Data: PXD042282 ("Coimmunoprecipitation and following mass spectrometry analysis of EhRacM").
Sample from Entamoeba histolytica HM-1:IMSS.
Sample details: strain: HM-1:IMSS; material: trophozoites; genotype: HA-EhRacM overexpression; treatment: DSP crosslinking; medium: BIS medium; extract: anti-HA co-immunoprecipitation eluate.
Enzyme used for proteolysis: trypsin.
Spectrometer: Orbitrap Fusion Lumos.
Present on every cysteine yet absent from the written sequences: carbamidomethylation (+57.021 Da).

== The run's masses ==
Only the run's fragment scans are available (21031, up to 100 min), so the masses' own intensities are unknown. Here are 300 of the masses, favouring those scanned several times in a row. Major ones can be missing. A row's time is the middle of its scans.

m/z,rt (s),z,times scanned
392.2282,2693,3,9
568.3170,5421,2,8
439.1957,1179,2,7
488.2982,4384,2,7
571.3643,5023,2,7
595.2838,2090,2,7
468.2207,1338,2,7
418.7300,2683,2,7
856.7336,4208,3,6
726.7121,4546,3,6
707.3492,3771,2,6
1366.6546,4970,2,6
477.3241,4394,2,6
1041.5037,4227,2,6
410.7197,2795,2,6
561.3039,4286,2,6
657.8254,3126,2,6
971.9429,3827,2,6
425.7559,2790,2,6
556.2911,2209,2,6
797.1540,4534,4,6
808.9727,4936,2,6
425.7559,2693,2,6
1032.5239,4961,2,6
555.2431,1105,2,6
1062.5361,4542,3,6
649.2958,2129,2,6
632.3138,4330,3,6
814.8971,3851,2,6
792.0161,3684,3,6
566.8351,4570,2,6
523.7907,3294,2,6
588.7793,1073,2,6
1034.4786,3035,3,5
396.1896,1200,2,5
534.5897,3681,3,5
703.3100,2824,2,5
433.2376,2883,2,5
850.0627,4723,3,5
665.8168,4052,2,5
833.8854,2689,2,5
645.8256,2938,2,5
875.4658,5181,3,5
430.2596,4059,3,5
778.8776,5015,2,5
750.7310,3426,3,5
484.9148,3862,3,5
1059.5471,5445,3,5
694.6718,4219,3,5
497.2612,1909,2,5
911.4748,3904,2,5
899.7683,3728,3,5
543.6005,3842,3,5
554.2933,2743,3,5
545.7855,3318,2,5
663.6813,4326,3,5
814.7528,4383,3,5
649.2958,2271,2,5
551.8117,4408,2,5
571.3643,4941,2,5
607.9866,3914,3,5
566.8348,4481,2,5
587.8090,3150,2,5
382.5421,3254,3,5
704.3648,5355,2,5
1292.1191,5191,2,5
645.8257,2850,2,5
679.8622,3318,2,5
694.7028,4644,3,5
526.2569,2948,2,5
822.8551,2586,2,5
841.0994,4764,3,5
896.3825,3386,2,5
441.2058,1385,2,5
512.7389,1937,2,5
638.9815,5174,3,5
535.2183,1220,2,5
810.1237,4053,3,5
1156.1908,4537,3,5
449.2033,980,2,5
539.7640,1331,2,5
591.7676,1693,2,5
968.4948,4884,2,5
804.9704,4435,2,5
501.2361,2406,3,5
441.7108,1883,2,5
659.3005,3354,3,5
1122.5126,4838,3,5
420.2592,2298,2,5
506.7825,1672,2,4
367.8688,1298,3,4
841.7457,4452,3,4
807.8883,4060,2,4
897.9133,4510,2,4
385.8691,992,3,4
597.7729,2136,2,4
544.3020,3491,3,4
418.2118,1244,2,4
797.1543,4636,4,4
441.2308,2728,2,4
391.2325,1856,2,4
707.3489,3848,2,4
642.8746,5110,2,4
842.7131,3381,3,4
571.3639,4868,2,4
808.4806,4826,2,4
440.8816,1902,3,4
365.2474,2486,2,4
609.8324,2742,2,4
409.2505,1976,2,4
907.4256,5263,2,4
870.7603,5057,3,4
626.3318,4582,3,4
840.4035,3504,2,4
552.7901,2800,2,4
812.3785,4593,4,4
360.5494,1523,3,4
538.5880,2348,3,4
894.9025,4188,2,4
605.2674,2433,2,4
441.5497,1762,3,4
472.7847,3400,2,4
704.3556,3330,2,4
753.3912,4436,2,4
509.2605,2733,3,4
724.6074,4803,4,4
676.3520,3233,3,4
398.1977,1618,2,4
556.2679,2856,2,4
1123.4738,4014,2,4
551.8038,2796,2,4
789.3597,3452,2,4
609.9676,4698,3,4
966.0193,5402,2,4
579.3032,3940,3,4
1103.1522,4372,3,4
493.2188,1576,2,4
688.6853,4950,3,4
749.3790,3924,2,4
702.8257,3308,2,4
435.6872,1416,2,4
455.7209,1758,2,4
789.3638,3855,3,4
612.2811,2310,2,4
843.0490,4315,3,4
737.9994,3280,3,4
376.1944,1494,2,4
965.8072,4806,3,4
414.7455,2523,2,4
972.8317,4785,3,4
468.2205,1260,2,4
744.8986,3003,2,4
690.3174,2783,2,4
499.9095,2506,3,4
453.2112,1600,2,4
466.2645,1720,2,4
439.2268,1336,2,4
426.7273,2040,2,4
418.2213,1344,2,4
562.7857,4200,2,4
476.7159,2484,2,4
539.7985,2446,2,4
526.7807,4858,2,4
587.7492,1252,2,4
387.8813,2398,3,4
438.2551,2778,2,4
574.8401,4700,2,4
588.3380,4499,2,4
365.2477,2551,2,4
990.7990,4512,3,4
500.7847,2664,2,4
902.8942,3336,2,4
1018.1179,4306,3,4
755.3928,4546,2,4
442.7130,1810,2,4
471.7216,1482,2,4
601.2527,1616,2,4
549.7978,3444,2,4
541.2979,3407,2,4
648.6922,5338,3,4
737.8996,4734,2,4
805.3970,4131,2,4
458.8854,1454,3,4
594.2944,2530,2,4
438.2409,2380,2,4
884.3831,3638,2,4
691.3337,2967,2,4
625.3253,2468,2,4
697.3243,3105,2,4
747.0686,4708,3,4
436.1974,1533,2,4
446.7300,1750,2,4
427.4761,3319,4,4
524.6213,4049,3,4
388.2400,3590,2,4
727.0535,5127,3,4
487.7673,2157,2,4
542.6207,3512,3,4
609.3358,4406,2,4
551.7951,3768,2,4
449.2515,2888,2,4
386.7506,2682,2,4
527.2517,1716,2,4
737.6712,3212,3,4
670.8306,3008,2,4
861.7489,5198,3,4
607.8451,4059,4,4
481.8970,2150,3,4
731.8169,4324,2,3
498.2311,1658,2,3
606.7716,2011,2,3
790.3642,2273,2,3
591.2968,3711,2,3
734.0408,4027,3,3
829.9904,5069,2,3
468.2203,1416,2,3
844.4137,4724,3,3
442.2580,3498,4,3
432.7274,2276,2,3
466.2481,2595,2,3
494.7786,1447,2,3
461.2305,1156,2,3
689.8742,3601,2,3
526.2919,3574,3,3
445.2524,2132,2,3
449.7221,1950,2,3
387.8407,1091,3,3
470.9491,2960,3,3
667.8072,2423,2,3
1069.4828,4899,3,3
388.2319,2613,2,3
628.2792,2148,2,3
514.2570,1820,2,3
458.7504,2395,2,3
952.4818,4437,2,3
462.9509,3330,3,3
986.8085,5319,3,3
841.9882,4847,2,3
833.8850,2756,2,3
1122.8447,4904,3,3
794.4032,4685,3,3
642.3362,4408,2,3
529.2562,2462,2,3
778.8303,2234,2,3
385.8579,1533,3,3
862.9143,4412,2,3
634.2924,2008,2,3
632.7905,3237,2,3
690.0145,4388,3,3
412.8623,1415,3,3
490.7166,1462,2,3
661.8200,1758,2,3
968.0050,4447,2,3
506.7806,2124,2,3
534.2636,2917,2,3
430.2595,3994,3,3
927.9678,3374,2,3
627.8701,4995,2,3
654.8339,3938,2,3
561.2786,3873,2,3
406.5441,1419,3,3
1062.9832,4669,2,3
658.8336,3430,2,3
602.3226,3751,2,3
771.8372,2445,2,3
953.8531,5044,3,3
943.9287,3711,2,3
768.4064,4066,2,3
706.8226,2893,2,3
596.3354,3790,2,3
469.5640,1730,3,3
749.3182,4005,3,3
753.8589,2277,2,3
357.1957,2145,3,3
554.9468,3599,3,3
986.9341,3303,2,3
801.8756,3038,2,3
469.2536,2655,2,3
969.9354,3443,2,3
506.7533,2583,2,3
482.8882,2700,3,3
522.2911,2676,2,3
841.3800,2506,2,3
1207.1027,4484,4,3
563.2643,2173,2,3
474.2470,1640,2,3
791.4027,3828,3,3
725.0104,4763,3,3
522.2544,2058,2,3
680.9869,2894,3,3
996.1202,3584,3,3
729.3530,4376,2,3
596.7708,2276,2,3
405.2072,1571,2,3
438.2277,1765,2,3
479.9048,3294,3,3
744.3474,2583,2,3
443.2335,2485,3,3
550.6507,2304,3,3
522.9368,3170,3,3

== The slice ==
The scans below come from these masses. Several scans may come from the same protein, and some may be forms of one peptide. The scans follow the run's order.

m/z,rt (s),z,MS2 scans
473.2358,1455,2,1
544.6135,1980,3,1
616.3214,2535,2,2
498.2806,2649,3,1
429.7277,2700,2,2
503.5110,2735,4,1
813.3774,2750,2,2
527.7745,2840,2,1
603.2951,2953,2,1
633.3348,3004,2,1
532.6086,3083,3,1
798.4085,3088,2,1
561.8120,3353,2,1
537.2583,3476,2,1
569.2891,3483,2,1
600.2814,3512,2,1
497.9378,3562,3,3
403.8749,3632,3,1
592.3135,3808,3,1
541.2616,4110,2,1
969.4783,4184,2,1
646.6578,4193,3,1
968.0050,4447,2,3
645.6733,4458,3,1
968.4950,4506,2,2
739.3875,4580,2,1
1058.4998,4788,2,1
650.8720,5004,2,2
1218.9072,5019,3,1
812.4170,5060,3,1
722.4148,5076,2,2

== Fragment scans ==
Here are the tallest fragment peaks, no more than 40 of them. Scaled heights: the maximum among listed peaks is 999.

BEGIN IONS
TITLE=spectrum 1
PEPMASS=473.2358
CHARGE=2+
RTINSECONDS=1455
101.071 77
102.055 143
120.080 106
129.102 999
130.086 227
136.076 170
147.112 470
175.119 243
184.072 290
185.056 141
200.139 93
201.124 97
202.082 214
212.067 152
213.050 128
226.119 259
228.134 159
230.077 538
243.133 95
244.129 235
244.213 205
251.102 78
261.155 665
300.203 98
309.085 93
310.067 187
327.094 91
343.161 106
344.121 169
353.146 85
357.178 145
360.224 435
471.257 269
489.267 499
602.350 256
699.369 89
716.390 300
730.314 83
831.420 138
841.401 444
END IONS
Matched peaks:
| m/z | ion |
|---|---|
| 102.055 | immonium E |
| 129.102 | y1-H2O |
| 130.086 | y1-NH3 |
| 147.112 | y1 |
| 200.139 | int NI-CO |
| 202.082 | a2 |
| 212.067 | b2-H2O |
| 213.050 | b2-NH3 |
| 228.134 | int NI |
| 230.077 | b2 |
| 243.133 | int IE |
| 244.129 | y2-NH3 |
| 261.155 | y2 |
| 327.094 | b3-NH3 |
| 343.161 | int DNI |
| 344.121 | b3 |
| 357.178 | int NIE |
| 360.224 | y3 |
| 471.257 | y4-H2O |
| 489.267 | y4 |
| 602.350 | y5 |
| 699.369 | y6-NH3 |
| 716.390 | y6 |
| 831.420 | y7 |
Peptide: NDNIEVNK
Reliability: confident
Other contenders: none found
From: Cleavage and polyadenylation specificity factor subunit, putative (EHI_106110, C4M386)

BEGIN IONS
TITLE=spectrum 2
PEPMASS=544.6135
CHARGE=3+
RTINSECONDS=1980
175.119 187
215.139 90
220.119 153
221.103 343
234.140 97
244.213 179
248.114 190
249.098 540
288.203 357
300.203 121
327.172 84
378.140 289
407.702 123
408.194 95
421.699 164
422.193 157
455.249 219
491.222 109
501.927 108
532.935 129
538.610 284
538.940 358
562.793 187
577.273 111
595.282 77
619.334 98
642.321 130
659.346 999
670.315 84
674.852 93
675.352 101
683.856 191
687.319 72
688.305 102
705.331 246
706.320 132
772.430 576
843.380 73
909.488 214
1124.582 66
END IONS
Matched peaks:
| m/z | ion |
|---|---|
| 175.119 | y1 |
| 248.114 | b2-H2O |
| 249.098 | b2-NH3 |
| 288.203 | y2 |
| 378.140 | b3-NH3 |
| 421.699 | b7-H2O++ |
| 422.193 | b7-NH3++ |
| 455.249 | y7++ |
| 491.222 | b4-NH3 |
| 501.927 | y12+++ |
| 538.610 | parent-H2O+++ |
| 538.940 | parent-NH3+++ |
| 562.793 | y9++ |
| 577.273 | b5-H2O |
| 595.282 | b5 |
| 619.334 | y10++ |
| 642.321 | y5-NH3 |
| 659.346 | y5 |
| 674.852 | y11-H2O++ |
| 675.352 | y11-H2O++ iso1 |
| 683.856 | y11++ |
| 705.331 | b6-H2O |
| 706.320 | b6-NH3 |
| 772.430 | y6 |
| 843.380 | b7-NH3 |
| 909.488 | y7 |
| 1124.582 | y9 |
Peptide: QHEISQHINQEIR
Reliability: confident
Other contenders: none found
From: Cleavage and polyadenylation specificity factor subunit, putative (EHI_106110, C4M386)

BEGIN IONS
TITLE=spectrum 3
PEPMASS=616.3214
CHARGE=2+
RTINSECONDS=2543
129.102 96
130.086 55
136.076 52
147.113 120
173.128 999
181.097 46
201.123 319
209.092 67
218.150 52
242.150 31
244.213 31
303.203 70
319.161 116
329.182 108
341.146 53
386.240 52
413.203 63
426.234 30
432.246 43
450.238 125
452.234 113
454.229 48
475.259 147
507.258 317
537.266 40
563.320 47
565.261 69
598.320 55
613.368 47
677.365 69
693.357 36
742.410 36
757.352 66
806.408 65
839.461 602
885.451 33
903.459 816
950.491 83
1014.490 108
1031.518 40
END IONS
Matched peaks:
| m/z | ion |
|---|---|
| 129.102 | y1-H2O |
| 130.086 | y1-NH3 |
| 147.113 | y1 |
| 173.128 | a2 |
| 201.123 | b2 |
| 242.150 | int IQ |
| 303.203 | y3 |
| 329.182 | b3 |
| 341.146 | int PEN |
| 386.240 | y4-CH4SO |
| 426.234 | b4 |
| 450.238 | y4 |
| 452.234 | y8++ |
| 454.229 | int PENI |
| 507.258 | y9-H2O++ |
| 537.266 | b5-H2O |
| 563.320 | y5 |
| 613.368 | y6-CH4SO |
| 677.365 | y6 |
| 742.410 | y7-CH4SO |
| 806.408 | y7 |
| 839.461 | y8-CH4SO |
| 885.451 | y8-H2O |
| 903.459 | y8 |
| 1014.490 | y9-NH3 |
| 1031.518 | y9 |
Peptide: SIQPENIM(+15.99)GVK
Reliability: confident
Other contenders: none found
From: Cleavage and polyadenylation specificity factor subunit, putative (EHI_106110, C4M386)

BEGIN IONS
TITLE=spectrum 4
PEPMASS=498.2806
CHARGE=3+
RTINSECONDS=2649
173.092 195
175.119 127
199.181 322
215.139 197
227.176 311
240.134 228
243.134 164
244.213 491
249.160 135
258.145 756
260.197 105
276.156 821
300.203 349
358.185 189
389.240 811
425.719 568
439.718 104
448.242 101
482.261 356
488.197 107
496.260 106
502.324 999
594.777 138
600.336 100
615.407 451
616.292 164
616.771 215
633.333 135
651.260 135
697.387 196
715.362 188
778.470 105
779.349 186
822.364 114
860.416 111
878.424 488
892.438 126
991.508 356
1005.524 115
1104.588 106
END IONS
Matched peaks:
| m/z | ion |
|---|---|
| 199.181 | int LI-CO |
| 215.139 | int IE-CO |
| 227.176 | int LI |
| 243.134 | int IE |
| 258.145 | y2-H2O |
| 276.156 | y2 |
| 358.185 | b6++ |
| 389.240 | y3 |
| 439.718 | b7++ |
| 488.197 | int KEDD |
| 496.260 | b8++ |
| 502.324 | y4 |
| 600.336 | b5 |
| 615.407 | y5 |
| 633.333 | y10++ |
| 697.387 | y11++ |
| 715.362 | b6 |
| 778.470 | y6 |
| 860.416 | b7-H2O |
| 878.424 | b7 |
| 991.508 | b8 |
| 1104.588 | b9 |
Peptide: VKKEDDYLIIEK
Reliability: confident
Other contenders: none found
From: Cleavage and polyadenylation specificity factor subunit, putative (EHI_106110, C4M386)

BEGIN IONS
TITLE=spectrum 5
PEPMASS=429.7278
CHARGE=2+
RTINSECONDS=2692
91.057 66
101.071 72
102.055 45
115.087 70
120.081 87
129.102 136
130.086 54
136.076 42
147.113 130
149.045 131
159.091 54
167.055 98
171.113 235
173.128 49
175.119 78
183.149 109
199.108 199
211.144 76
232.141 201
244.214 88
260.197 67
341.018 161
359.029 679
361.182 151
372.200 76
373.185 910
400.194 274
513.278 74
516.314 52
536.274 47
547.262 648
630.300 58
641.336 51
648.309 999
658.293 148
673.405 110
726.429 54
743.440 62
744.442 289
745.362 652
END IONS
Matched peaks:
| m/z | ion |
|---|---|
| 102.055 | immonium E |
| 159.091 | immonium W |
| 171.113 | int PT-CO |
| 175.119 | y1 |
| 183.149 | a2 |
| 199.108 | int PT |
| 211.144 | b2 |
| 232.141 | y2 |
| 361.182 | y3 |
| 373.185 | y6++ |
| 547.262 | y4 |
| 630.300 | y5-H2O |
| 648.309 | y5 |
| 745.362 | y6 |
Peptide: IPTWEGR
Reliability: confident
Other contenders: none found
From: Cleavage and polyadenylation specificity factor subunit, putative (EHI_106110, C4M386)
Probably mixed in: RGGELQIM(+15.99)ELK, charge 3, m/z 430.57; its peaks: y1 147.113, y2 260.197, b4 400.194, b5 513.278, y4 536.274, b6 641.336

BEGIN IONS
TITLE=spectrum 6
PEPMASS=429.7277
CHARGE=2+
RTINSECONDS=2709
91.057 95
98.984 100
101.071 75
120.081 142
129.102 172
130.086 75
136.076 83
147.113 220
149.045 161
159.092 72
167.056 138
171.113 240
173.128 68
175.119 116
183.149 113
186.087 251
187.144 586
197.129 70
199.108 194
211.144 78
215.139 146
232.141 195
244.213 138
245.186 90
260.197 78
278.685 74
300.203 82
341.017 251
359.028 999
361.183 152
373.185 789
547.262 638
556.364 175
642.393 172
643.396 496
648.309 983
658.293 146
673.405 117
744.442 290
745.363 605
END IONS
The same precursor as scan 5 and at about the same time. Shared peaks include that scan's b2, y1, y2, y3, y4, y5, y6 and y6++.
Matched peaks:
| m/z | ion |
|---|---|
| 159.092 | immonium W |
| 175.119 | y1 |
| 183.149 | a2 |
| 211.144 | b2 |
| 232.141 | y2 |
| 361.183 | y3 |
| 373.185 | y6++ |
| 547.262 | y4 |
| 648.309 | y5 |
| 745.363 | y6 |
Peptide: IPTWEGR
Reliability: confident
Other contenders: none found
From: Cleavage and polyadenylation specificity factor subunit, putative (EHI_106110, C4M386)

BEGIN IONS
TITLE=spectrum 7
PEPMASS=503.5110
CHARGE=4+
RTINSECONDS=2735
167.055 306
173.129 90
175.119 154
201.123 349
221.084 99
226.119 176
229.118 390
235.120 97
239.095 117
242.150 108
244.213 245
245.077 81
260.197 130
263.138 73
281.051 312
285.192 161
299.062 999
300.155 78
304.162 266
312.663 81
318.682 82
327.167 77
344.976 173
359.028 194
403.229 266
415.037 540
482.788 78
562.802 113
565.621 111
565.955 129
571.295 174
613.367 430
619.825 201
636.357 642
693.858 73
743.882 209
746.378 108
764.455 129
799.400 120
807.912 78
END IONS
Matched peaks:
| m/z | ion |
|---|---|
| 175.119 | y1 |
| 201.123 | a2 |
| 229.118 | b2 |
| 300.155 | b3 |
| 318.682 | y5++ |
| 327.167 | int PQT |
| 482.788 | y8++ |
| 562.802 | y9++ |
| 571.295 | y14+++ |
| 619.825 | y10++ |
| 636.357 | y5 |
| 743.882 | y12++ |
| 764.455 | y6 |
| 799.400 | y13-NH3++ |
| 807.912 | y13++ |
Peptide: VEAPQTFNCSIKPHINR
Reliability: confident
Other contenders: none found
From: Cleavage and polyadenylation specificity factor subunit, putative (EHI_106110, C4M386)

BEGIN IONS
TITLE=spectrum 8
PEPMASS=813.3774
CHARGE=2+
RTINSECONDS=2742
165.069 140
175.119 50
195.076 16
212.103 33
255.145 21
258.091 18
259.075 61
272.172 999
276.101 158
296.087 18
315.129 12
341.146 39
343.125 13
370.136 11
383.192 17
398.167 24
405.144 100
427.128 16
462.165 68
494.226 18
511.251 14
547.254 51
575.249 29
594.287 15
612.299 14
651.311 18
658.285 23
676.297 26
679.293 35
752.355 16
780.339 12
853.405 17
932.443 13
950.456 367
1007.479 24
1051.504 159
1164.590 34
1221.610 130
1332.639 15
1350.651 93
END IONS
Matched peaks:
| m/z | ion |
|---|---|
| 175.119 | y1 |
| 212.103 | b2-CH4SO |
| 255.145 | y2-NH3 |
| 258.091 | b2-H2O |
| 259.075 | b2-NH3 |
| 272.172 | y2 |
| 276.101 | b2 |
| 315.129 | int QEG |
| 341.146 | b3-CH4SO |
| 398.167 | b4-CH4SO |
| 405.144 | b3 |
| 462.165 | b4 |
| 511.251 | b5-CH4SO |
| 547.254 | a5 |
| 575.249 | b5 |
| 612.299 | b6-CH4SO |
| 651.311 | y5 |
| 658.285 | b6-H2O |
| 676.297 | b6 |
| 679.293 | int PTTYTD |
| 752.355 | y6 |
| 853.405 | y7 |
| 932.443 | y8-H2O |
| 950.456 | y8 |
| 1051.504 | y9 |
| 1164.590 | y10 |
| 1221.610 | y11 |
| 1332.639 | y12-H2O |
| 1350.651 | y12 |
Peptide: M(+15.99)QEGLTPTTYTDPR
Reliability: confident
Other contenders: none found
From: Cleavage and polyadenylation specificity factor subunit, putative (EHI_106110, C4M386)

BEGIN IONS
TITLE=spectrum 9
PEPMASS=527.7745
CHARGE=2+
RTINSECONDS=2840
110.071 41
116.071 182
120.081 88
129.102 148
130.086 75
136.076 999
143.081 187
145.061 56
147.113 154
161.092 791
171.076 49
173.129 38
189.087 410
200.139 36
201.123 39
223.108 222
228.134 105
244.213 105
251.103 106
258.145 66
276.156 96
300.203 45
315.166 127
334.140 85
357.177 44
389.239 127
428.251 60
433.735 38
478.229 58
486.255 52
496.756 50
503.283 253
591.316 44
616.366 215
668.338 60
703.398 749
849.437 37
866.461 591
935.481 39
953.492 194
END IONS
Matched peaks:
| m/z | ion |
|---|---|
| 129.102 | y1-H2O |
| 130.086 | y1-NH3 |
| 136.076 | immonium Y |
| 147.113 | y1 |
| 161.092 | a2 |
| 171.076 | b2-H2O |
| 173.129 | int SI-CO |
| 189.087 | b2 |
| 200.139 | int IN-CO |
| 201.123 | int SI |
| 223.108 | int SY-CO |
| 228.134 | int IN |
| 251.103 | int SY |
| 258.145 | y2-H2O |
| 276.156 | y2 |
| 315.166 | int SIN |
| 334.140 | b3-H2O |
| 357.177 | int NLE |
| 389.239 | y3 |
| 428.251 | int SINL |
| 433.735 | y7++ |
| 478.229 | int YSIN |
| 486.255 | y4-NH3 |
| 503.283 | y4 |
| 616.366 | y5 |
| 703.398 | y6 |
| 849.437 | y7-NH3 |
| 866.461 | y7 |
| 935.481 | y8-H2O |
| 953.492 | y8 |
Peptide: TSYSINLEK
Reliability: confident
Other contenders: none found
From: Cleavage and polyadenylation specificity factor subunit, putative (EHI_106110, C4M386)

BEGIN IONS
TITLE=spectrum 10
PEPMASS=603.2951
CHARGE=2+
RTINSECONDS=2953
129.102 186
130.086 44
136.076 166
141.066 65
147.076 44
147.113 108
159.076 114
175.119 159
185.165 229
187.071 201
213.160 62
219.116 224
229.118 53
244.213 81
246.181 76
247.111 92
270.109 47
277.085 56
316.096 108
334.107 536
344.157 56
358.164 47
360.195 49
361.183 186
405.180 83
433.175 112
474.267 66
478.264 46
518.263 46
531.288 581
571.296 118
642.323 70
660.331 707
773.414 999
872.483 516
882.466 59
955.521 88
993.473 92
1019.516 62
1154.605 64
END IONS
Matched peaks:
| m/z | ion |
|---|---|
| 159.076 | a2 |
| 175.119 | y1 |
| 185.165 | int VL-CO |
| 187.071 | b2 |
| 213.160 | int VL |
| 219.116 | int M(+15.99)V-CO |
| 247.111 | int M(+15.99)V |
| 270.109 | b3-CH4SO |
| 277.085 | int EM(+15.99) |
| 316.096 | b3-H2O |
| 334.107 | b3 |
| 344.157 | y3-NH3 |
| 360.195 | int M(+15.99)VL |
| 361.183 | y3 |
| 405.180 | a4 |
| 433.175 | b4 |
| 474.267 | y4 |
| 531.288 | y5 |
| 571.296 | parent-CH4SO++ |
| 642.323 | y6-H2O |
| 660.331 | y6 |
| 773.414 | y7 |
| 872.483 | y8 |
| 955.521 | y9-CH4SO |
| 1019.516 | y9 |
Peptide: GEM(+15.99)VLEGIGER
Reliability: confident
Other contenders: none found
From: Cleavage and polyadenylation specificity factor subunit, putative (EHI_106110, C4M386)

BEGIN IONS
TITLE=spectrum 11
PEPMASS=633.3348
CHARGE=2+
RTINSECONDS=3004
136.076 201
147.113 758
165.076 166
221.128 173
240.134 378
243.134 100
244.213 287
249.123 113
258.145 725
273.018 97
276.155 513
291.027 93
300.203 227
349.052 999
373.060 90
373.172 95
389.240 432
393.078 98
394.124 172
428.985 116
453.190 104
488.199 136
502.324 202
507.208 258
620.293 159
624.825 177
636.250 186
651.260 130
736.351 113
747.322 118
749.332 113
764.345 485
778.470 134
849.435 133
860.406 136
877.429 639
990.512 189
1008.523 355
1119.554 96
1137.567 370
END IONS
Compared with scan 4, the neutral mass is about 227.16 Da lighter. Recurring here: that scan's y2, y3, y4 and y6. Moved by the same mass: scan 4's b5 to 373.172 (b3 here), b6 to 488.199 (b4 here), b7 to 651.260 (b5 here), b8 to 764.345 (b6 here), b9 to 877.429 (b7 here).
Matched peaks:
| m/z | ion |
|---|---|
| 136.076 | immonium Y |
| 147.113 | y1 |
| 240.134 | b2-H2O |
| 243.134 | int IE |
| 258.145 | b2 |
| 276.155 | y2 |
| 373.172 | b3 |
| 389.240 | y3 |
| 394.124 | int DDY |
| 488.199 | b4 |
| 502.324 | y4 |
| 507.208 | int DDYL |
| 624.825 | parent-NH3++ |
| 651.260 | b5 |
| 736.351 | a6 |
| 747.322 | b6-NH3 |
| 764.345 | b6 |
| 778.470 | y6 |
| 849.435 | a7 |
| 860.406 | b7-NH3 |
| 877.429 | b7 |
| 990.512 | b8 |
| 1008.523 | y8 |
| 1119.554 | b9 |
| 1137.567 | y9 |
Peptide: KEDDYLIIEK
Reliability: confident
Other contenders: none found
From: Cleavage and polyadenylation specificity factor subunit, putative (EHI_106110, C4M386)

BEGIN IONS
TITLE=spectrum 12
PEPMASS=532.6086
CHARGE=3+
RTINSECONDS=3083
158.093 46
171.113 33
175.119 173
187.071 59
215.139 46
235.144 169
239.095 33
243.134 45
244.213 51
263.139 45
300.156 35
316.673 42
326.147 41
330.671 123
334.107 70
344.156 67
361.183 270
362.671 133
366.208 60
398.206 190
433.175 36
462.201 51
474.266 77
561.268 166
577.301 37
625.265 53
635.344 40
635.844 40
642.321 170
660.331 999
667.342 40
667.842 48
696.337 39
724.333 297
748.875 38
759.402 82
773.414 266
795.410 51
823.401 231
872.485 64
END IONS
Against scan 10, this peptide measures about 390.23 Da heavier. The peaks in common include scan 10's y1, y3, y4, y6, y7 and y8. Shifted by that mass: that scan's b2 to 577.301 (b5 here), b3 to 724.333 (b6 here), b4 to 823.401 (b7 here).
Matched peaks:
| m/z | ion |
|---|---|
| 158.093 | y1-NH3 |
| 171.113 | int GI |
| 175.119 | y1 |
| 187.071 | int GE |
| 215.139 | int LE-CO |
| 235.144 | a2 |
| 243.134 | int LE |
| 263.139 | b2 |
| 300.156 | int LEG |
| 330.671 | y6++ |
| 334.107 | int GEM(+15.99) |
| 344.156 | y3-NH3 |
| 361.183 | y3 |
| 362.671 | b6++ |
| 433.175 | int GEM(+15.99)V |
| 462.201 | int KGEM(+15.99) |
| 474.266 | y4 |
| 577.301 | b5 |
| 635.344 | y12-CH4SO++ |
| 635.844 | y12-CH4SO++ iso1 |
| 642.321 | y6-H2O |
| 660.331 | y6 |
| 667.342 | y12++ |
| 667.842 | y12++ iso1 |
| 696.337 | a6 |
| 724.333 | b6 |
| 748.875 | y13++ |
| 759.402 | b7-CH4SO |
| 773.414 | y7 |
| 795.410 | a7 |
| 823.401 | b7 |
| 872.485 | y8 |
Peptide: VYKGEM(+15.99)VLEGIGER
Reliability: confident
Other contenders: none found
From: Cleavage and polyadenylation specificity factor subunit, putative (EHI_106110, C4M386)

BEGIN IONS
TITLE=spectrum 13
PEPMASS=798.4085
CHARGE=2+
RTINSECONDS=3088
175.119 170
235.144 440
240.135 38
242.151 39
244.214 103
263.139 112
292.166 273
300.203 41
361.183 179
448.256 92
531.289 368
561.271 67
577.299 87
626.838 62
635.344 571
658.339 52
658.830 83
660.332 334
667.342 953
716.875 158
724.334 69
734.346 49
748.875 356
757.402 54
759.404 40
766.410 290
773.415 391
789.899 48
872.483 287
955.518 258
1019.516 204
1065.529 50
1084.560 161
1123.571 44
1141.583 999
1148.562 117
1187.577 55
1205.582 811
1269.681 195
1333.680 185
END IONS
Same neutral mass as scan 12, at another charge and at about the same time. The peaks in common include scan 12's b6, y1, y3, y6, y7, y8, y12++ and y13++.
Matched peaks:
| m/z | ion |
|---|---|
| 175.119 | y1 |
| 235.144 | a2 |
| 263.139 | b2 |
| 292.166 | int YK |
| 361.183 | y3 |
| 448.256 | b4 |
| 531.289 | y5 |
| 577.299 | b5 |
| 635.344 | y12-CH4SO++ |
| 658.339 | y12-H2O++ |
| 658.830 | y12-NH3++ |
| 660.332 | y6 |
| 667.342 | y12++ |
| 716.875 | y13-CH4SO++ |
| 724.334 | b6 |
| 748.875 | y13++ |
| 759.404 | b7-CH4SO |
| 766.410 | parent-CH4SO++ |
| 773.415 | y7 |
| 789.899 | parent-NH3++ |
| 872.483 | y8 |
| 955.518 | y9-CH4SO |
| 1019.516 | y9 |
| 1065.529 | b9 |
| 1084.560 | y10-CH4SO |
| 1141.583 | y11-CH4SO |
| 1148.562 | y10 |
| 1187.577 | y11-H2O |
| 1205.582 | y11 |
| 1269.681 | y12-CH4SO |
| 1333.680 | y12 |
Peptide: VYKGEM(+15.99)VLEGIGER
Reliability: confident
Other contenders: none found
From: Cleavage and polyadenylation specificity factor subunit, putative (EHI_106110, C4M386)

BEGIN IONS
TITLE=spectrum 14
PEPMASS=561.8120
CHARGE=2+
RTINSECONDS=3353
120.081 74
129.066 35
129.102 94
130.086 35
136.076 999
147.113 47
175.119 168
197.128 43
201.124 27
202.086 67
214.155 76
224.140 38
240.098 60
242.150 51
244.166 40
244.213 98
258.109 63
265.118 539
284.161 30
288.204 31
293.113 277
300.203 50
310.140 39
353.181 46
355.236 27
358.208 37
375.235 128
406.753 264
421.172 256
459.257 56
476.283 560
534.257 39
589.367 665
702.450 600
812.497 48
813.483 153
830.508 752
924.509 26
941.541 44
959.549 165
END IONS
Matched peaks:
| m/z | ion |
|---|---|
| 136.076 | immonium Y |
| 175.119 | y1 |
| 201.124 | int SI |
| 214.155 | int QL-CO |
| 240.098 | int EQ-H2O |
| 242.150 | int QL |
| 258.109 | int EQ |
| 265.118 | a2 |
| 288.204 | y2 |
| 293.113 | b2 |
| 355.236 | int QLI |
| 358.208 | y3-NH3 |
| 375.235 | y3 |
| 406.753 | y7-H2O++ |
| 421.172 | b3 |
| 459.257 | y4-NH3 |
| 476.283 | y4 |
| 534.257 | b4 |
| 589.367 | y5 |
| 702.450 | y6 |
| 812.497 | y7-H2O |
| 813.483 | y7-NH3 |
| 830.508 | y7 |
| 941.541 | y8-H2O |
| 959.549 | y8 |
Peptide: YEQLITSIR
Reliability: confident
Other contenders: none found
From: Cleavage and polyadenylation specificity factor subunit, putative (EHI_106110, C4M386)

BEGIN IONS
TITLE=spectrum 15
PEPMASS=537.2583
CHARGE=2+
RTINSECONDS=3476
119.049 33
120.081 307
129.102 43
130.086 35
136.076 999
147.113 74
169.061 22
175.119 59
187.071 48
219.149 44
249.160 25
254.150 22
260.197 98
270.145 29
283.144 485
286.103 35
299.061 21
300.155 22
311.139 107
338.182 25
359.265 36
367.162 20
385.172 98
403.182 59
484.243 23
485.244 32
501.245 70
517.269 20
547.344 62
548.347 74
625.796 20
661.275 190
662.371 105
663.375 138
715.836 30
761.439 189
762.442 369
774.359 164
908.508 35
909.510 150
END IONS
Matched peaks:
| m/z | ion |
|---|---|
| 136.076 | immonium Y |
| 169.061 | b2-H2O |
| 175.119 | y1 |
| 187.071 | b2 |
| 300.155 | b3 |
| 338.182 | y2 |
| 501.245 | y3 |
| 661.275 | y4 |
| 774.359 | y5 |
Peptide: EGILCYYR
Reliability: confident
Other contenders: none found
From: Cleavage and polyadenylation specificity factor subunit, putative (EHI_106110, C4M386)
Probably mixed in: YFVDSTVLK, charge 2, m/z 536.29; its peaks: y1 147.113, y2 260.197, b2 311.139, y3 359.265, y5 547.344, y6 662.371, y7 761.439, y8 908.508

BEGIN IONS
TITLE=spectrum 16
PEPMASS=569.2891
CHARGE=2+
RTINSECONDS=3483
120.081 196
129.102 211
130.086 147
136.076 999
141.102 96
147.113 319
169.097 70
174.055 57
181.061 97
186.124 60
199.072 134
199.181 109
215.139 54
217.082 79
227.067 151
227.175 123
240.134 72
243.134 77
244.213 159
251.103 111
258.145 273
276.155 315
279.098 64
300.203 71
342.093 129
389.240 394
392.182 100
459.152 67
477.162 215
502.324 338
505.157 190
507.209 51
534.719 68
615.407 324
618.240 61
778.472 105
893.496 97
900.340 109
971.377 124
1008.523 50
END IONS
Against scan 11, this peptide measures about 128.09 Da lighter. The peaks in common include scan 11's y1, y2, y3, y4, y6 and y8.
Matched peaks:
| m/z | ion |
|---|---|
| 129.102 | y1-H2O |
| 130.086 | y1-NH3 |
| 136.076 | immonium Y |
| 147.113 | y1 |
| 199.181 | int LI-CO |
| 215.139 | int IE-CO |
| 217.082 | a2 |
| 227.067 | b2-H2O |
| 227.175 | int LI |
| 243.134 | int IE |
| 251.103 | int DY-CO |
| 258.145 | y2-H2O |
| 276.155 | y2 |
| 279.098 | int DY |
| 342.093 | b3-H2O |
| 389.240 | y3 |
| 392.182 | int DYL |
| 502.324 | y4 |
| 505.157 | b4-H2O |
| 507.209 | int DDYL |
| 615.407 | y5 |
| 618.240 | b5-H2O |
| 778.472 | y6 |
| 893.496 | y7 |
| 1008.523 | y8 |
Peptide: EDDYLIIEK
Reliability: confident
Other contenders: none found
From: Cleavage and polyadenylation specificity factor subunit, putative (EHI_106110, C4M386)

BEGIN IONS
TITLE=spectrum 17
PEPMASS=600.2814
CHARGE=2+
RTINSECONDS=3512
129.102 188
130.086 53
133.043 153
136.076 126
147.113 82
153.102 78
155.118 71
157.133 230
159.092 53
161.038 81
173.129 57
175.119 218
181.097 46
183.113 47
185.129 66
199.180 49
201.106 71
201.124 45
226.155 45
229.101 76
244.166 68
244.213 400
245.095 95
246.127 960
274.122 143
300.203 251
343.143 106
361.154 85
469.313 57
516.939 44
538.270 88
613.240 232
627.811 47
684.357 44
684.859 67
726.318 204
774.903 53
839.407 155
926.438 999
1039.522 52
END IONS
Matched peaks:
| m/z | ion |
|---|---|
| 133.043 | a1 |
| 136.076 | immonium Y |
| 173.129 | int IS-CO |
| 175.119 | y1 |
| 183.113 | int IS-H2O |
| 201.124 | int IS |
| 246.127 | a2 |
| 274.122 | b2 |
| 343.143 | b3-H2O |
| 361.154 | b3 |
| 613.240 | y4 |
| 726.318 | y5 |
| 839.407 | y6 |
| 926.438 | y7 |
| 1039.522 | y8 |
Peptide: CISLICYDR
Reliability: confident
Other contenders: none found
From: Cleavage and polyadenylation specificity factor subunit, putative (EHI_106110, C4M386)

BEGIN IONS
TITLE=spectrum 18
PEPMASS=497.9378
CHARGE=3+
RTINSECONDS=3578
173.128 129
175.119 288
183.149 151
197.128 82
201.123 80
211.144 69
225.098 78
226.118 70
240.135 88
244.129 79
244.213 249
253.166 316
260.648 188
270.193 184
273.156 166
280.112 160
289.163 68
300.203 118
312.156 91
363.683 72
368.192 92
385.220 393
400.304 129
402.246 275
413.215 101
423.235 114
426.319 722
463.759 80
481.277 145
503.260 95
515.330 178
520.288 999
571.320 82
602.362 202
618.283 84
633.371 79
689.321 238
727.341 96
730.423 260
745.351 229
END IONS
Matched peaks:
| m/z | ion |
|---|---|
| 175.119 | y1 |
| 225.098 | b2-H2O |
| 260.648 | y4++ |
| 423.235 | y3 |
| 503.260 | y4-NH3 |
| 520.288 | y4 |
| 633.371 | y5 |
| 730.423 | y6 |
| 745.351 | b6-NH3 |
Peptide: QNIDKYPLPFTR
Reliability: fairly confident
Other contenders: none found
From: Cleavage and polyadenylation specificity factor subunit, putative (EHI_106110, C4M386)

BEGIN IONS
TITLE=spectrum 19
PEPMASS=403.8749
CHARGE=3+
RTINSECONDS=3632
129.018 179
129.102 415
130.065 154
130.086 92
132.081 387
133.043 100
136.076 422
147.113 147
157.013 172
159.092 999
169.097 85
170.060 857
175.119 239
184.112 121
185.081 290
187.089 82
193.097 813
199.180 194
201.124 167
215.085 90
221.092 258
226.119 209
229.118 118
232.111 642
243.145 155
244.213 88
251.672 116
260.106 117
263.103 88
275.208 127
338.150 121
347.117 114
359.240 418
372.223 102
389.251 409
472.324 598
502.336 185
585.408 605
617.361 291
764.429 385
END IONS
Matched peaks:
| m/z | ion |
|---|---|
| 129.102 | y1-H2O |
| 130.086 | y1-NH3 |
| 133.043 | immonium C(cam) |
| 147.113 | y1 |
| 159.092 | immonium W |
| 251.672 | y4++ |
| 275.208 | y2 |
| 347.117 | b2 |
| 372.223 | y3-NH3 |
| 389.251 | y3 |
| 502.336 | y4 |
| 617.361 | y5 |
| 764.429 | y6 |
Peptide: WCVFDINKK
Reliability: confident
Other contenders: none found
From: Cleavage and polyadenylation specificity factor subunit, putative (EHI_106110, C4M386)

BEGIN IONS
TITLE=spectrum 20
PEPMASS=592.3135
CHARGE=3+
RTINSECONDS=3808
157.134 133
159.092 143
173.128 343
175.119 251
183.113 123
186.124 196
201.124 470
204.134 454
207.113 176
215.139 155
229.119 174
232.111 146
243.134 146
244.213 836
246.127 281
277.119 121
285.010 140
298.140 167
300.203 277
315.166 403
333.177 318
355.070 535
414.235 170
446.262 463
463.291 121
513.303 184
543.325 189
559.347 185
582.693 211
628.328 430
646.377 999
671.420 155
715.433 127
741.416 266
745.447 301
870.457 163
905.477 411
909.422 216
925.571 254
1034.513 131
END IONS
Matched peaks:
| m/z | ion |
|---|---|
| 173.128 | int SI-CO |
| 183.113 | int SI-H2O |
| 186.124 | b2 |
| 201.124 | int SI |
| 204.134 | y2 |
| 215.139 | int IE-CO |
| 229.119 | int EV |
| 243.134 | int IE |
| 298.140 | b3-NH3 |
| 315.166 | b3 |
| 333.177 | y3 |
| 414.235 | b4 |
| 446.262 | y4 |
| 513.303 | b5 |
| 559.347 | y5 |
| 628.328 | b6 |
| 646.377 | y6 |
| 741.416 | b7 |
| 745.447 | y7 |
| 870.457 | b8 |
| 905.477 | y8 |
| 1034.513 | y9 |
Peptide: GKEVVDIECVSIIEGK
Reliability: confident
Other contenders: none found
From: Cleavage and polyadenylation specificity factor subunit, putative (EHI_106110, C4M386)

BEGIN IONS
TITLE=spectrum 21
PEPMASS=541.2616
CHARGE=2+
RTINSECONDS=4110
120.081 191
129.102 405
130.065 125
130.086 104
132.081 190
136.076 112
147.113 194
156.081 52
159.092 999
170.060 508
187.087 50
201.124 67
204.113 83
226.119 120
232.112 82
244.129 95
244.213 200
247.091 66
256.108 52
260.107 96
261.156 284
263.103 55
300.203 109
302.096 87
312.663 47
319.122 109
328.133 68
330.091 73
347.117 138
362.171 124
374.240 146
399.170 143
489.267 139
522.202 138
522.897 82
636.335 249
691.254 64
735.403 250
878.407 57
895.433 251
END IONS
Against scan 19, this peptide measures about 128.09 Da lighter. Recurring here: scan 19's b2 and y1. Moved by the same mass: scan 19's y3 to 261.156 (y2 here), y4 to 374.240 (y3 here), y5 to 489.267 (y4 here), y6 to 636.335 (y5 here).
Matched peaks:
| m/z | ion |
|---|---|
| 120.081 | immonium F |
| 129.102 | y1-H2O |
| 130.086 | y1-NH3 |
| 147.113 | y1 |
| 159.092 | immonium W |
| 232.112 | int CV-CO |
| 244.129 | y2-NH3 |
| 260.107 | int CV |
| 261.156 | y2 |
| 263.103 | int FD |
| 319.122 | a2 |
| 347.117 | b2 |
| 362.171 | int VFD |
| 374.240 | y3 |
| 489.267 | y4 |
| 522.202 | int CVFD |
| 636.335 | y5 |
| 735.403 | y6 |
| 878.407 | y7-NH3 |
| 895.433 | y7 |
Peptide: WCVFDINK
Reliability: confident
Other contenders: none found
From: Cleavage and polyadenylation specificity factor subunit, putative (EHI_106110, C4M386)

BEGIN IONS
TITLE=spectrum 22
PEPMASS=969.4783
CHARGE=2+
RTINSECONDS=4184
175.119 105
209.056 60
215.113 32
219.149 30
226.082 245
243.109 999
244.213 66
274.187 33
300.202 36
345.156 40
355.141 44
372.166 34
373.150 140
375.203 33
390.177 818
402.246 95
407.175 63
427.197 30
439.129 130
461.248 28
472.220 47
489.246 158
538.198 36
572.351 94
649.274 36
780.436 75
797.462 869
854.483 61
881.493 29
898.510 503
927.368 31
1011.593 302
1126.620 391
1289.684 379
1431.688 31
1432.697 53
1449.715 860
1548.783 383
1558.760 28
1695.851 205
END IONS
Matched peaks:
| m/z | ion |
|---|---|
| 175.119 | y1 |
| 215.113 | a2 |
| 226.082 | b2-NH3 |
| 243.109 | b2 |
| 274.187 | y2 |
| 372.166 | b3-H2O |
| 373.150 | b3-NH3 |
| 375.203 | int QFV |
| 390.177 | b3 |
| 402.246 | y3 |
| 407.175 | int FVC |
| 439.129 | int CYD |
| 461.248 | a4 |
| 472.220 | b4-NH3 |
| 489.246 | b4 |
| 538.198 | int VCYD |
| 572.351 | y5 |
| 649.274 | b5 |
| 780.436 | y7-NH3 |
| 797.462 | y7 |
| 898.510 | y8 |
| 927.368 | b7 |
| 1011.593 | y9 |
| 1126.620 | y10 |
| 1289.684 | y11 |
| 1432.697 | y12-NH3 |
| 1449.715 | y12 |
| 1548.783 | y13 |
| 1695.851 | y14 |
Peptide: NQFVCYDITPQGLQVR
Reliability: confident
Other contenders: none found
From: Cleavage and polyadenylation specificity factor subunit, putative (EHI_106110, C4M386)

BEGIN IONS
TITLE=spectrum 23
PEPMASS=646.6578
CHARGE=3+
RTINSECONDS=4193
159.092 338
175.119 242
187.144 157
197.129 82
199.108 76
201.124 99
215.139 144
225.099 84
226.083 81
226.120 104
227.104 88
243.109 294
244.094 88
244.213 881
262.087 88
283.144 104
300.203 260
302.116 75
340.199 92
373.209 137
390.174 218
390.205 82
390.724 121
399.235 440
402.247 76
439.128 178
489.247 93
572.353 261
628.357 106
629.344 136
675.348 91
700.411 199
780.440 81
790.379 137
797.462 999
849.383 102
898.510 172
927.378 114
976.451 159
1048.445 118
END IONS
Same neutral mass as scan 22, in a different charge state and at about the same time. The peaks in common include that scan's b3, b4, b7, y1, y3, y5, y7 and y8.
Matched peaks:
| m/z | ion |
|---|---|
| 175.119 | y1 |
| 187.144 | int IT-CO |
| 197.129 | int IT-H2O |
| 199.108 | int TP |
| 215.139 | int IT |
| 225.099 | b2-H2O |
| 226.083 | b2-NH3 |
| 226.120 | int PQ |
| 243.109 | b2 |
| 390.174 | b3 |
| 390.724 | y7-NH3++ |
| 399.235 | y7++ |
| 402.247 | y3 |
| 439.128 | int CYD |
| 489.247 | b4 |
| 572.353 | y5 |
| 700.411 | y6 |
| 780.440 | y7-NH3 |
| 797.462 | y7 |
| 898.510 | y8 |
| 927.378 | b7 |
Peptide: NQFVCYDITPQGLQVR
Reliability: confident
Other contenders: none found
From: Cleavage and polyadenylation specificity factor subunit, putative (EHI_106110, C4M386)

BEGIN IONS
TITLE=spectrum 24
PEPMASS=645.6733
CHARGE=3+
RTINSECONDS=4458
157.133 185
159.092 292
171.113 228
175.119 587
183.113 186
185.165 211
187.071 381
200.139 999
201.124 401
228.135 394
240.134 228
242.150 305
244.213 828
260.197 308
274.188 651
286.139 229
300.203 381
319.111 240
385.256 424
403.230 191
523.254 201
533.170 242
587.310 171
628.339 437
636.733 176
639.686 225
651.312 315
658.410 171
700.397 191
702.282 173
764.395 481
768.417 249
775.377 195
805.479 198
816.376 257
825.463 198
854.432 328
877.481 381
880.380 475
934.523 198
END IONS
Matched peaks:
| m/z | ion |
|---|---|
| 200.139 | a2 |
| 228.135 | b2 |
| 523.254 | y4 |
| 587.310 | y5-CH4SO |
| 651.312 | y5 |
| 700.397 | y6-CH4SO |
| 764.395 | y6 |
| 854.432 | y15++ |
| 877.481 | y7 |
Peptide: NINGPLSSFQILQM(+15.99)QTK
Reliability: fairly confident
Other contenders: none found
From: Cleavage and polyadenylation specificity factor subunit, putative (EHI_106110, C4M386)

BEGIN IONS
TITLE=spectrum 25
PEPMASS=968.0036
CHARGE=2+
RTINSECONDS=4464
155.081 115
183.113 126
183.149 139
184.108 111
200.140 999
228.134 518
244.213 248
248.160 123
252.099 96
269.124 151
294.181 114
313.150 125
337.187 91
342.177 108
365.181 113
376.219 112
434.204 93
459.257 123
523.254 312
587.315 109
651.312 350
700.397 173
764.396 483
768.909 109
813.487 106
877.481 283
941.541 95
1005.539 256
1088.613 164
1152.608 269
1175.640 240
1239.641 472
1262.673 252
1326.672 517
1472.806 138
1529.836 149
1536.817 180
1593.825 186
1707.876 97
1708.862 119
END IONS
Same neutral mass as scan 24, in a different charge state and at about the same time. The peaks in common include scan 24's b2, y4, y5, y6 and y7.
Matched peaks:
| m/z | ion |
|---|---|
| 155.081 | int GP |
| 200.140 | a2 |
| 228.134 | b2 |
| 248.160 | y2 |
| 269.124 | int NGP |
| 342.177 | b3 |
| 376.219 | y3 |
| 459.257 | y4-CH4SO |
| 523.254 | y4 |
| 587.315 | y5-CH4SO |
| 651.312 | y5 |
| 700.397 | y6-CH4SO |
| 764.396 | y6 |
| 768.909 | y13++ |
| 813.487 | y7-CH4SO |
| 877.481 | y7 |
| 941.541 | y8-CH4SO |
| 1005.539 | y8 |
| 1088.613 | y9-CH4SO |
| 1152.608 | y9 |
| 1175.640 | y10-CH4SO |
| 1239.641 | y10 |
| 1262.673 | y11-CH4SO |
| 1326.672 | y11 |
| 1472.806 | y13-CH4SO |
| 1529.836 | y14-CH4SO |
| 1536.817 | y13 |
| 1593.825 | y14 |
| 1707.876 | y15 |
Peptide: NINGPLSSFQILQM(+15.99)QTK
Reliability: confident
Other contenders: none found
From: Cleavage and polyadenylation specificity factor subunit, putative (EHI_106110, C4M386)

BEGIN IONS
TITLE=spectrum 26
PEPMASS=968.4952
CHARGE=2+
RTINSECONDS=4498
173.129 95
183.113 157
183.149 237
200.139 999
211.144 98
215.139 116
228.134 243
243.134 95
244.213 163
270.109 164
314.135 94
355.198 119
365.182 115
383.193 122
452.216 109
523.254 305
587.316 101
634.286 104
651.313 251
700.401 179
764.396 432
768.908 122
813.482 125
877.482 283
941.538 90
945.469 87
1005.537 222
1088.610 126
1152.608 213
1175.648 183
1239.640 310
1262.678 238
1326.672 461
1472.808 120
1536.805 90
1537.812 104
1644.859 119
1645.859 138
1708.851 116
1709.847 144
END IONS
Against scan 24, this peptide measures about 0.98 Da heavier. Shared peaks include that scan's b2, y4, y5, y6 and y7.
Matched peaks:
| m/z | ion |
|---|---|
| 183.149 | int PL-CO |
| 200.139 | a2 |
| 211.144 | int PL |
| 228.134 | b2 |
| 270.109 | int N(+0.98)GP |
| 355.198 | int GPLS |
| 383.193 | int IN(+0.98)GP |
| 523.254 | y4 |
| 587.316 | y5-CH4SO |
| 634.286 | y5-NH3 |
| 651.313 | y5 |
| 700.401 | y6-CH4SO |
| 764.396 | y6 |
| 768.908 | y13++ |
| 813.482 | y7-CH4SO |
| 877.482 | y7 |
| 941.538 | y8-CH4SO |
| 1005.537 | y8 |
| 1088.610 | y9-CH4SO |
| 1152.608 | y9 |
| 1175.648 | y10-CH4SO |
| 1239.640 | y10 |
| 1262.678 | y11-CH4SO |
| 1326.672 | y11 |
| 1472.808 | y13-CH4SO |
| 1536.805 | y13 |
| 1537.812 | y13 iso1 |
| 1644.859 | y15-CH4SO |
| 1645.859 | y15-CH4SO iso1 |
| 1708.851 | y15 |
| 1709.847 | y15 iso1 |
Peptide: NIN(+0.98)GPLSSFQILQM(+15.99)QTK
Reliability: confident
Other contenders: none found
From: Cleavage and polyadenylation specificity factor subunit, putative (EHI_106110, C4M386)

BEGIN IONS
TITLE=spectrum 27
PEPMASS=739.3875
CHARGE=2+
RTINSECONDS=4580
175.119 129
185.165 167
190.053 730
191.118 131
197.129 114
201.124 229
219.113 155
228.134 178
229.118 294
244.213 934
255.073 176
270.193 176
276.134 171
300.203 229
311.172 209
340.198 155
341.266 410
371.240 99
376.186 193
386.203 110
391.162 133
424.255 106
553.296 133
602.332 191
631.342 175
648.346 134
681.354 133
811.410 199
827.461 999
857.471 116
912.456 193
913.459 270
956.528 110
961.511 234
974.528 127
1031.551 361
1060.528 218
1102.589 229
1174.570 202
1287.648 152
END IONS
Matched peaks:
| m/z | ion |
|---|---|
| 201.124 | a2 |
| 229.118 | b2 |
| 276.134 | int FAG |
| 311.172 | int PVN |
| 376.186 | b3 |
| 386.203 | y3-H2O |
| 391.162 | int DFAG |
| 424.255 | int PVNI |
| 553.296 | int PVNIE |
| 631.342 | y5 |
| 681.354 | int PVNIEQ |
| 827.461 | y7 |
| 956.528 | y8-H2O |
| 974.528 | y8 |
| 1031.551 | y9 |
| 1102.589 | y10 |
Peptide: LDFAGFPVNIEQK
Reliability: confident
Other contenders: none found
From: Syntaxin binding protein, putative (EHI_093130, A0A8U0WPZ7)

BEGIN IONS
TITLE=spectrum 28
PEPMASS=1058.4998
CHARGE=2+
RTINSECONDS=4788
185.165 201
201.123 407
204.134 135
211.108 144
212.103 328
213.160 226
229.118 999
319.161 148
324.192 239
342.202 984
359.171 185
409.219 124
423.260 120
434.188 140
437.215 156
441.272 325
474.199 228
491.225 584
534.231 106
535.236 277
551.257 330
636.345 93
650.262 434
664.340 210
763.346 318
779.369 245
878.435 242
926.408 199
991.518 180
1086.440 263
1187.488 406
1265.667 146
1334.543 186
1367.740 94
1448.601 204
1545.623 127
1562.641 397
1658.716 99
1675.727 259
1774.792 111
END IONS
Matched peaks:
| m/z | ion |
|---|---|
| 185.165 | int VI-CO |
| 201.123 | a2 |
| 204.134 | y2 |
| 211.108 | b2-H2O |
| 213.160 | int VI |
| 229.118 | b2 |
| 319.161 | y3 |
| 324.192 | b3-H2O |
| 342.202 | b3 |
| 423.260 | b4-H2O |
| 434.188 | y4 |
| 441.272 | b4 |
| 535.236 | y5 |
| 650.262 | y6 |
| 763.346 | y7 |
| 926.408 | y8 |
| 1086.440 | y9 |
| 1187.488 | y10 |
| 1448.601 | y12 |
| 1545.623 | y13-NH3 |
| 1562.641 | y13 |
| 1675.727 | y14 |
| 1774.792 | y15 |
Peptide: EVIVLNNFTCYLDTDDGK
Reliability: confident
Other contenders: none found
From: Cleavage and polyadenylation specificity factor subunit, putative (EHI_106110, C4M386)

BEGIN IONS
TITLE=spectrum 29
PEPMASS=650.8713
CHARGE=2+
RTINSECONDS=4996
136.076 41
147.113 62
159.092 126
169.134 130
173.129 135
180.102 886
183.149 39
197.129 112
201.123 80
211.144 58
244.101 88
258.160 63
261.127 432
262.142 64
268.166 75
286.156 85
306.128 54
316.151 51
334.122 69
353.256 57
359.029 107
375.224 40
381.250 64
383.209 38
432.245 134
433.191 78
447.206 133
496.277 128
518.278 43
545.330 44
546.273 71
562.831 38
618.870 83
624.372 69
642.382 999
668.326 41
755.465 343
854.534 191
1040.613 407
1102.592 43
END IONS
Matched peaks:
| m/z | ion |
|---|---|
| 147.113 | y1 |
| 159.092 | immonium W |
| 183.149 | int IP-CO |
| 197.129 | b2-CH4SO |
| 211.144 | int IP |
| 258.160 | int WV-CO |
| 261.127 | b2 |
| 262.142 | y2 |
| 268.166 | int PLG |
| 286.156 | int WV |
| 306.128 | int M(+15.99)W-CO |
| 334.122 | int M(+15.99)W |
| 375.224 | y3 |
| 381.250 | int IPLG |
| 383.209 | b3-CH4SO |
| 432.245 | y4 |
| 433.191 | int M(+15.99)WV |
| 447.206 | b3 |
| 496.277 | int PLGLD |
| 518.278 | a4 |
| 545.330 | y5 |
| 546.273 | b4 |
| 618.870 | parent-CH4SO++ |
| 624.372 | y6-H2O |
| 642.382 | y6 |
| 755.465 | y7 |
| 854.534 | y8 |
| 1040.613 | y9 |
Peptide: LM(+15.99)WVIPLGLDK
Reliability: confident
Other contenders: none found
From: Cleavage and polyadenylation specificity factor subunit, putative (EHI_106110, C4M386)

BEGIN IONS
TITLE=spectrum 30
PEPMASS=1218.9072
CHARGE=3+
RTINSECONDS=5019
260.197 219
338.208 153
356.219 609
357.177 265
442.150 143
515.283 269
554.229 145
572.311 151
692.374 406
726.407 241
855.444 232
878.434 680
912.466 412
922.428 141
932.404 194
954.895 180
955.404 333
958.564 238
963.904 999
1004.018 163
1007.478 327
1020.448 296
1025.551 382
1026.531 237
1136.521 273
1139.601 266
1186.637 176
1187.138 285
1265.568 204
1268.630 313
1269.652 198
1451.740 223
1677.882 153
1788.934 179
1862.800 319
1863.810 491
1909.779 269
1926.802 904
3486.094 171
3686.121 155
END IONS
Matched peaks:
| m/z | ion |
|---|---|
| 260.197 | y2 |
| 338.208 | b3-H2O |
| 356.219 | b3 |
| 357.177 | int INE |
| 692.374 | y6 |
| 726.407 | b6 |
| 855.444 | b7 |
| 878.434 | y8 |
| 912.466 | b8 |
| 954.895 | y17-H2O++ |
| 955.404 | y17-H2O++ iso1 |
| 963.904 | y17++ |
| 1007.478 | y9 |
| 1020.448 | y18++ |
| 1025.551 | b9 |
| 1136.521 | y10 |
| 1139.601 | b10 |
| 1265.568 | y11 |
| 1268.630 | b11 |
| 1451.740 | b13-NH3 |
| 1862.800 | y17-CH4SO |
| 1863.810 | y17-CH4SO iso1 |
| 1909.779 | y17-NH3 |
| 1926.802 | y17 |
Peptide: EIIIQEEGINELSFLPSSNEM(+15.99)EEEGEGNNFIK
Reliability: fairly confident
Other contenders: none found
From: Cleavage and polyadenylation specificity factor subunit, putative (EHI_106110, C4M386)

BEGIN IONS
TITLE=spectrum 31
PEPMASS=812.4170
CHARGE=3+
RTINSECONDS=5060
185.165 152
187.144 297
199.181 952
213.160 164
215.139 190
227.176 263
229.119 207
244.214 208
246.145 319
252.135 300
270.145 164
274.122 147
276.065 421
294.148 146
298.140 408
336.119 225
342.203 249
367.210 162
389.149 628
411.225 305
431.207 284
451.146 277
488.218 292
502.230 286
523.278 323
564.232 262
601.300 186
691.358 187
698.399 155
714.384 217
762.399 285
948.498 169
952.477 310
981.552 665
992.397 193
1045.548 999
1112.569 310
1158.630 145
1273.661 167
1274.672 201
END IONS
Matched peaks:
| m/z | ion |
|---|---|
| 199.181 | a2 |
| 227.176 | b2 |
| 294.148 | y2 |
| 336.119 | int DGY |
| 342.203 | b3 |
| 367.210 | y3-CH4SO |
| 389.149 | int IDC |
| 431.207 | y3 |
| 451.146 | int DGYD |
| 488.218 | int DCIV |
| 502.230 | b4 |
| 523.278 | y9++ |
| 691.358 | y5 |
| 698.399 | y6-CH4SO |
| 714.384 | b6 |
| 762.399 | y6 |
| 948.498 | y8 |
| 981.552 | y9-CH4SO |
| 1045.548 | y9 |
| 1158.630 | y10 |
| 1273.661 | y11 |
| 1274.672 | y11 iso1 |
Peptide: IIDCIVLDGYDLPSVAFLHM(+15.99)K
Reliability: confident
Other contenders: none found
From: Cleavage and polyadenylation specificity factor subunit, putative (EHI_106110, C4M386)

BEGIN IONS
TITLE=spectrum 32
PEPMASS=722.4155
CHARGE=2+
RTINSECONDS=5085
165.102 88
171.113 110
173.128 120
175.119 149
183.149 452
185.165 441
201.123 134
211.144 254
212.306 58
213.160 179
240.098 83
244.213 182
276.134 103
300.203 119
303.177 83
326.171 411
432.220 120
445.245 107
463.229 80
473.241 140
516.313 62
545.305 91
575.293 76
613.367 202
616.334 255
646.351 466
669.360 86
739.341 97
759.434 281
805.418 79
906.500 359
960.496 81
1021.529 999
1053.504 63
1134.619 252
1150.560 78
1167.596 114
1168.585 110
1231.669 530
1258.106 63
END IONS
Matched peaks:
| m/z | ion |
|---|---|
| 175.119 | y1 |
| 183.149 | int IP-CO |
| 185.165 | a2 |
| 211.144 | int IP |
| 213.160 | b2 |
| 303.177 | y2 |
| 326.171 | int PLD |
| 432.220 | y3 |
| 445.245 | y7-NH3++ |
| 473.241 | int PLDF |
| 545.305 | y4 |
| 616.334 | y10++ |
| 646.351 | y5 |
| 759.434 | y6 |
| 906.500 | y7 |
| 1021.529 | y8 |
| 1134.619 | y9 |
| 1231.669 | y10 |
Peptide: VIPLDFLTIEQR
Reliability: confident
Other contenders: none found
From: Syntaxin binding protein, putative (EHI_093130, A0A8U0WPZ7)

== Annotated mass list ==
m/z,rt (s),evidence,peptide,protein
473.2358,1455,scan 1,NDNIEVNK,"Cleavage and polyadenylation specificity factor subunit, putative (C4M386)"
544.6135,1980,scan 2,QHEISQHINQEIR,"Cleavage and polyadenylation specificity factor subunit, putative (C4M386)"
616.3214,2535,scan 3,SIQPENIM(+15.99)GVK,"Cleavage and polyadenylation specificity factor subunit, putative (C4M386)"
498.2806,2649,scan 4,VKKEDDYLIIEK,"Cleavage and polyadenylation specificity factor subunit, putative (C4M386)"
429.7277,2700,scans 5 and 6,IPTWEGR,"Cleavage and polyadenylation specificity factor subunit, putative (C4M386)"
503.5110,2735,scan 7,VEAPQTFNCSIKPHINR,"Cleavage and polyadenylation specificity factor subunit, putative (C4M386)"
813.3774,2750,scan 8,M(+15.99)QEGLTPTTYTDPR,"Cleavage and polyadenylation specificity factor subunit, putative (C4M386)"
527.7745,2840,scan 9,TSYSINLEK,"Cleavage and polyadenylation specificity factor subunit, putative (C4M386)"
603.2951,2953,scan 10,GEM(+15.99)VLEGIGER,"Cleavage and polyadenylation specificity factor subunit, putative (C4M386)"
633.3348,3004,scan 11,KEDDYLIIEK,"Cleavage and polyadenylation specificity factor subunit, putative (C4M386)"
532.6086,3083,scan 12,VYKGEM(+15.99)VLEGIGER,"Cleavage and polyadenylation specificity factor subunit, putative (C4M386)"
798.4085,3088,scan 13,VYKGEM(+15.99)VLEGIGER,"Cleavage and polyadenylation specificity factor subunit, putative (C4M386)"
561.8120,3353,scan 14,YEQLITSIR,"Cleavage and polyadenylation specificity factor subunit, putative (C4M386)"
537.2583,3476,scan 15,EGILCYYR,"Cleavage and polyadenylation specificity factor subunit, putative (C4M386)"
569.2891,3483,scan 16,EDDYLIIEK,"Cleavage and polyadenylation specificity factor subunit, putative (C4M386)"
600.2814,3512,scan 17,CISLICYDR,"Cleavage and polyadenylation specificity factor subunit, putative (C4M386)"
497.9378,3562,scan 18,QNIDKYPLPFTR,"Cleavage and polyadenylation specificity factor subunit, putative (C4M386)"
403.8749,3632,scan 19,WCVFDINKK,"Cleavage and polyadenylation specificity factor subunit, putative (C4M386)"
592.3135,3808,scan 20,GKEVVDIECVSIIEGK,"Cleavage and polyadenylation specificity factor subunit, putative (C4M386)"
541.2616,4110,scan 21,WCVFDINK,"Cleavage and polyadenylation specificity factor subunit, putative (C4M386)"
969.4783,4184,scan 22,NQFVCYDITPQGLQVR,"Cleavage and polyadenylation specificity factor subunit, putative (C4M386)"
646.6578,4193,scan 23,NQFVCYDITPQGLQVR,"Cleavage and polyadenylation specificity factor subunit, putative (C4M386)"
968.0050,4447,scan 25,NINGPLSSFQILQM(+15.99)QTK,"Cleavage and polyadenylation specificity factor subunit, putative (C4M386)"
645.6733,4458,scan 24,NINGPLSSFQILQM(+15.99)QTK,"Cleavage and polyadenylation specificity factor subunit, putative (C4M386)"
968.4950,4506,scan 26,NIN(+0.98)GPLSSFQILQM(+15.99)QTK,"Cleavage and polyadenylation specificity factor subunit, putative (C4M386)"
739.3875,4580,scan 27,LDFAGFPVNIEQK,"Syntaxin binding protein, putative (A0A8U0WPZ7)"
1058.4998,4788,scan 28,EVIVLNNFTCYLDTDDGK,"Cleavage and polyadenylation specificity factor subunit, putative (C4M386)"
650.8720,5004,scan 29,LM(+15.99)WVIPLGLDK,"Cleavage and polyadenylation specificity factor subunit, putative (C4M386)"
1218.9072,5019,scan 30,EIIIQEEGINELSFLPSSNEM(+15.99)EEEGEGNNFIK,"Cleavage and polyadenylation specificity factor subunit, putative (C4M386)"
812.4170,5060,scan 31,IIDCIVLDGYDLPSVAFLHM(+15.99)K,"Cleavage and polyadenylation specificity factor subunit, putative (C4M386)"
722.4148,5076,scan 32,VIPLDFLTIEQR,"Syntaxin binding protein, putative (A0A8U0WPZ7)"

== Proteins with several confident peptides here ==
- Scans 1, 2, 3, 4, 5, 6, 7, 8, 9, 10, 11, 12, 13, 14, 15, 16, 17, 18, 19, 20, 21, 22, 23, 24, 25, 26, 28, 29, 30 and 31: 25 peptides of Cleavage and polyadenylation specificity factor subunit, putative (EHI_106110, C4M386). These scans cover residues 27-51, 110-123, 132-160, 166-193, 279-295, 380-392, 470-480, 488-495, 517-528, 533-573, 579-592, 604-619, 628-635, 648-664, 702-719 and 727-738 of its 1150 residues.
- Scans 27 and 32: 2 peptides of Syntaxin binding protein, putative (EHI_093130, A0A8U0WPZ7). These scans cover residues 124-135 and 493-505 of its 612 residues.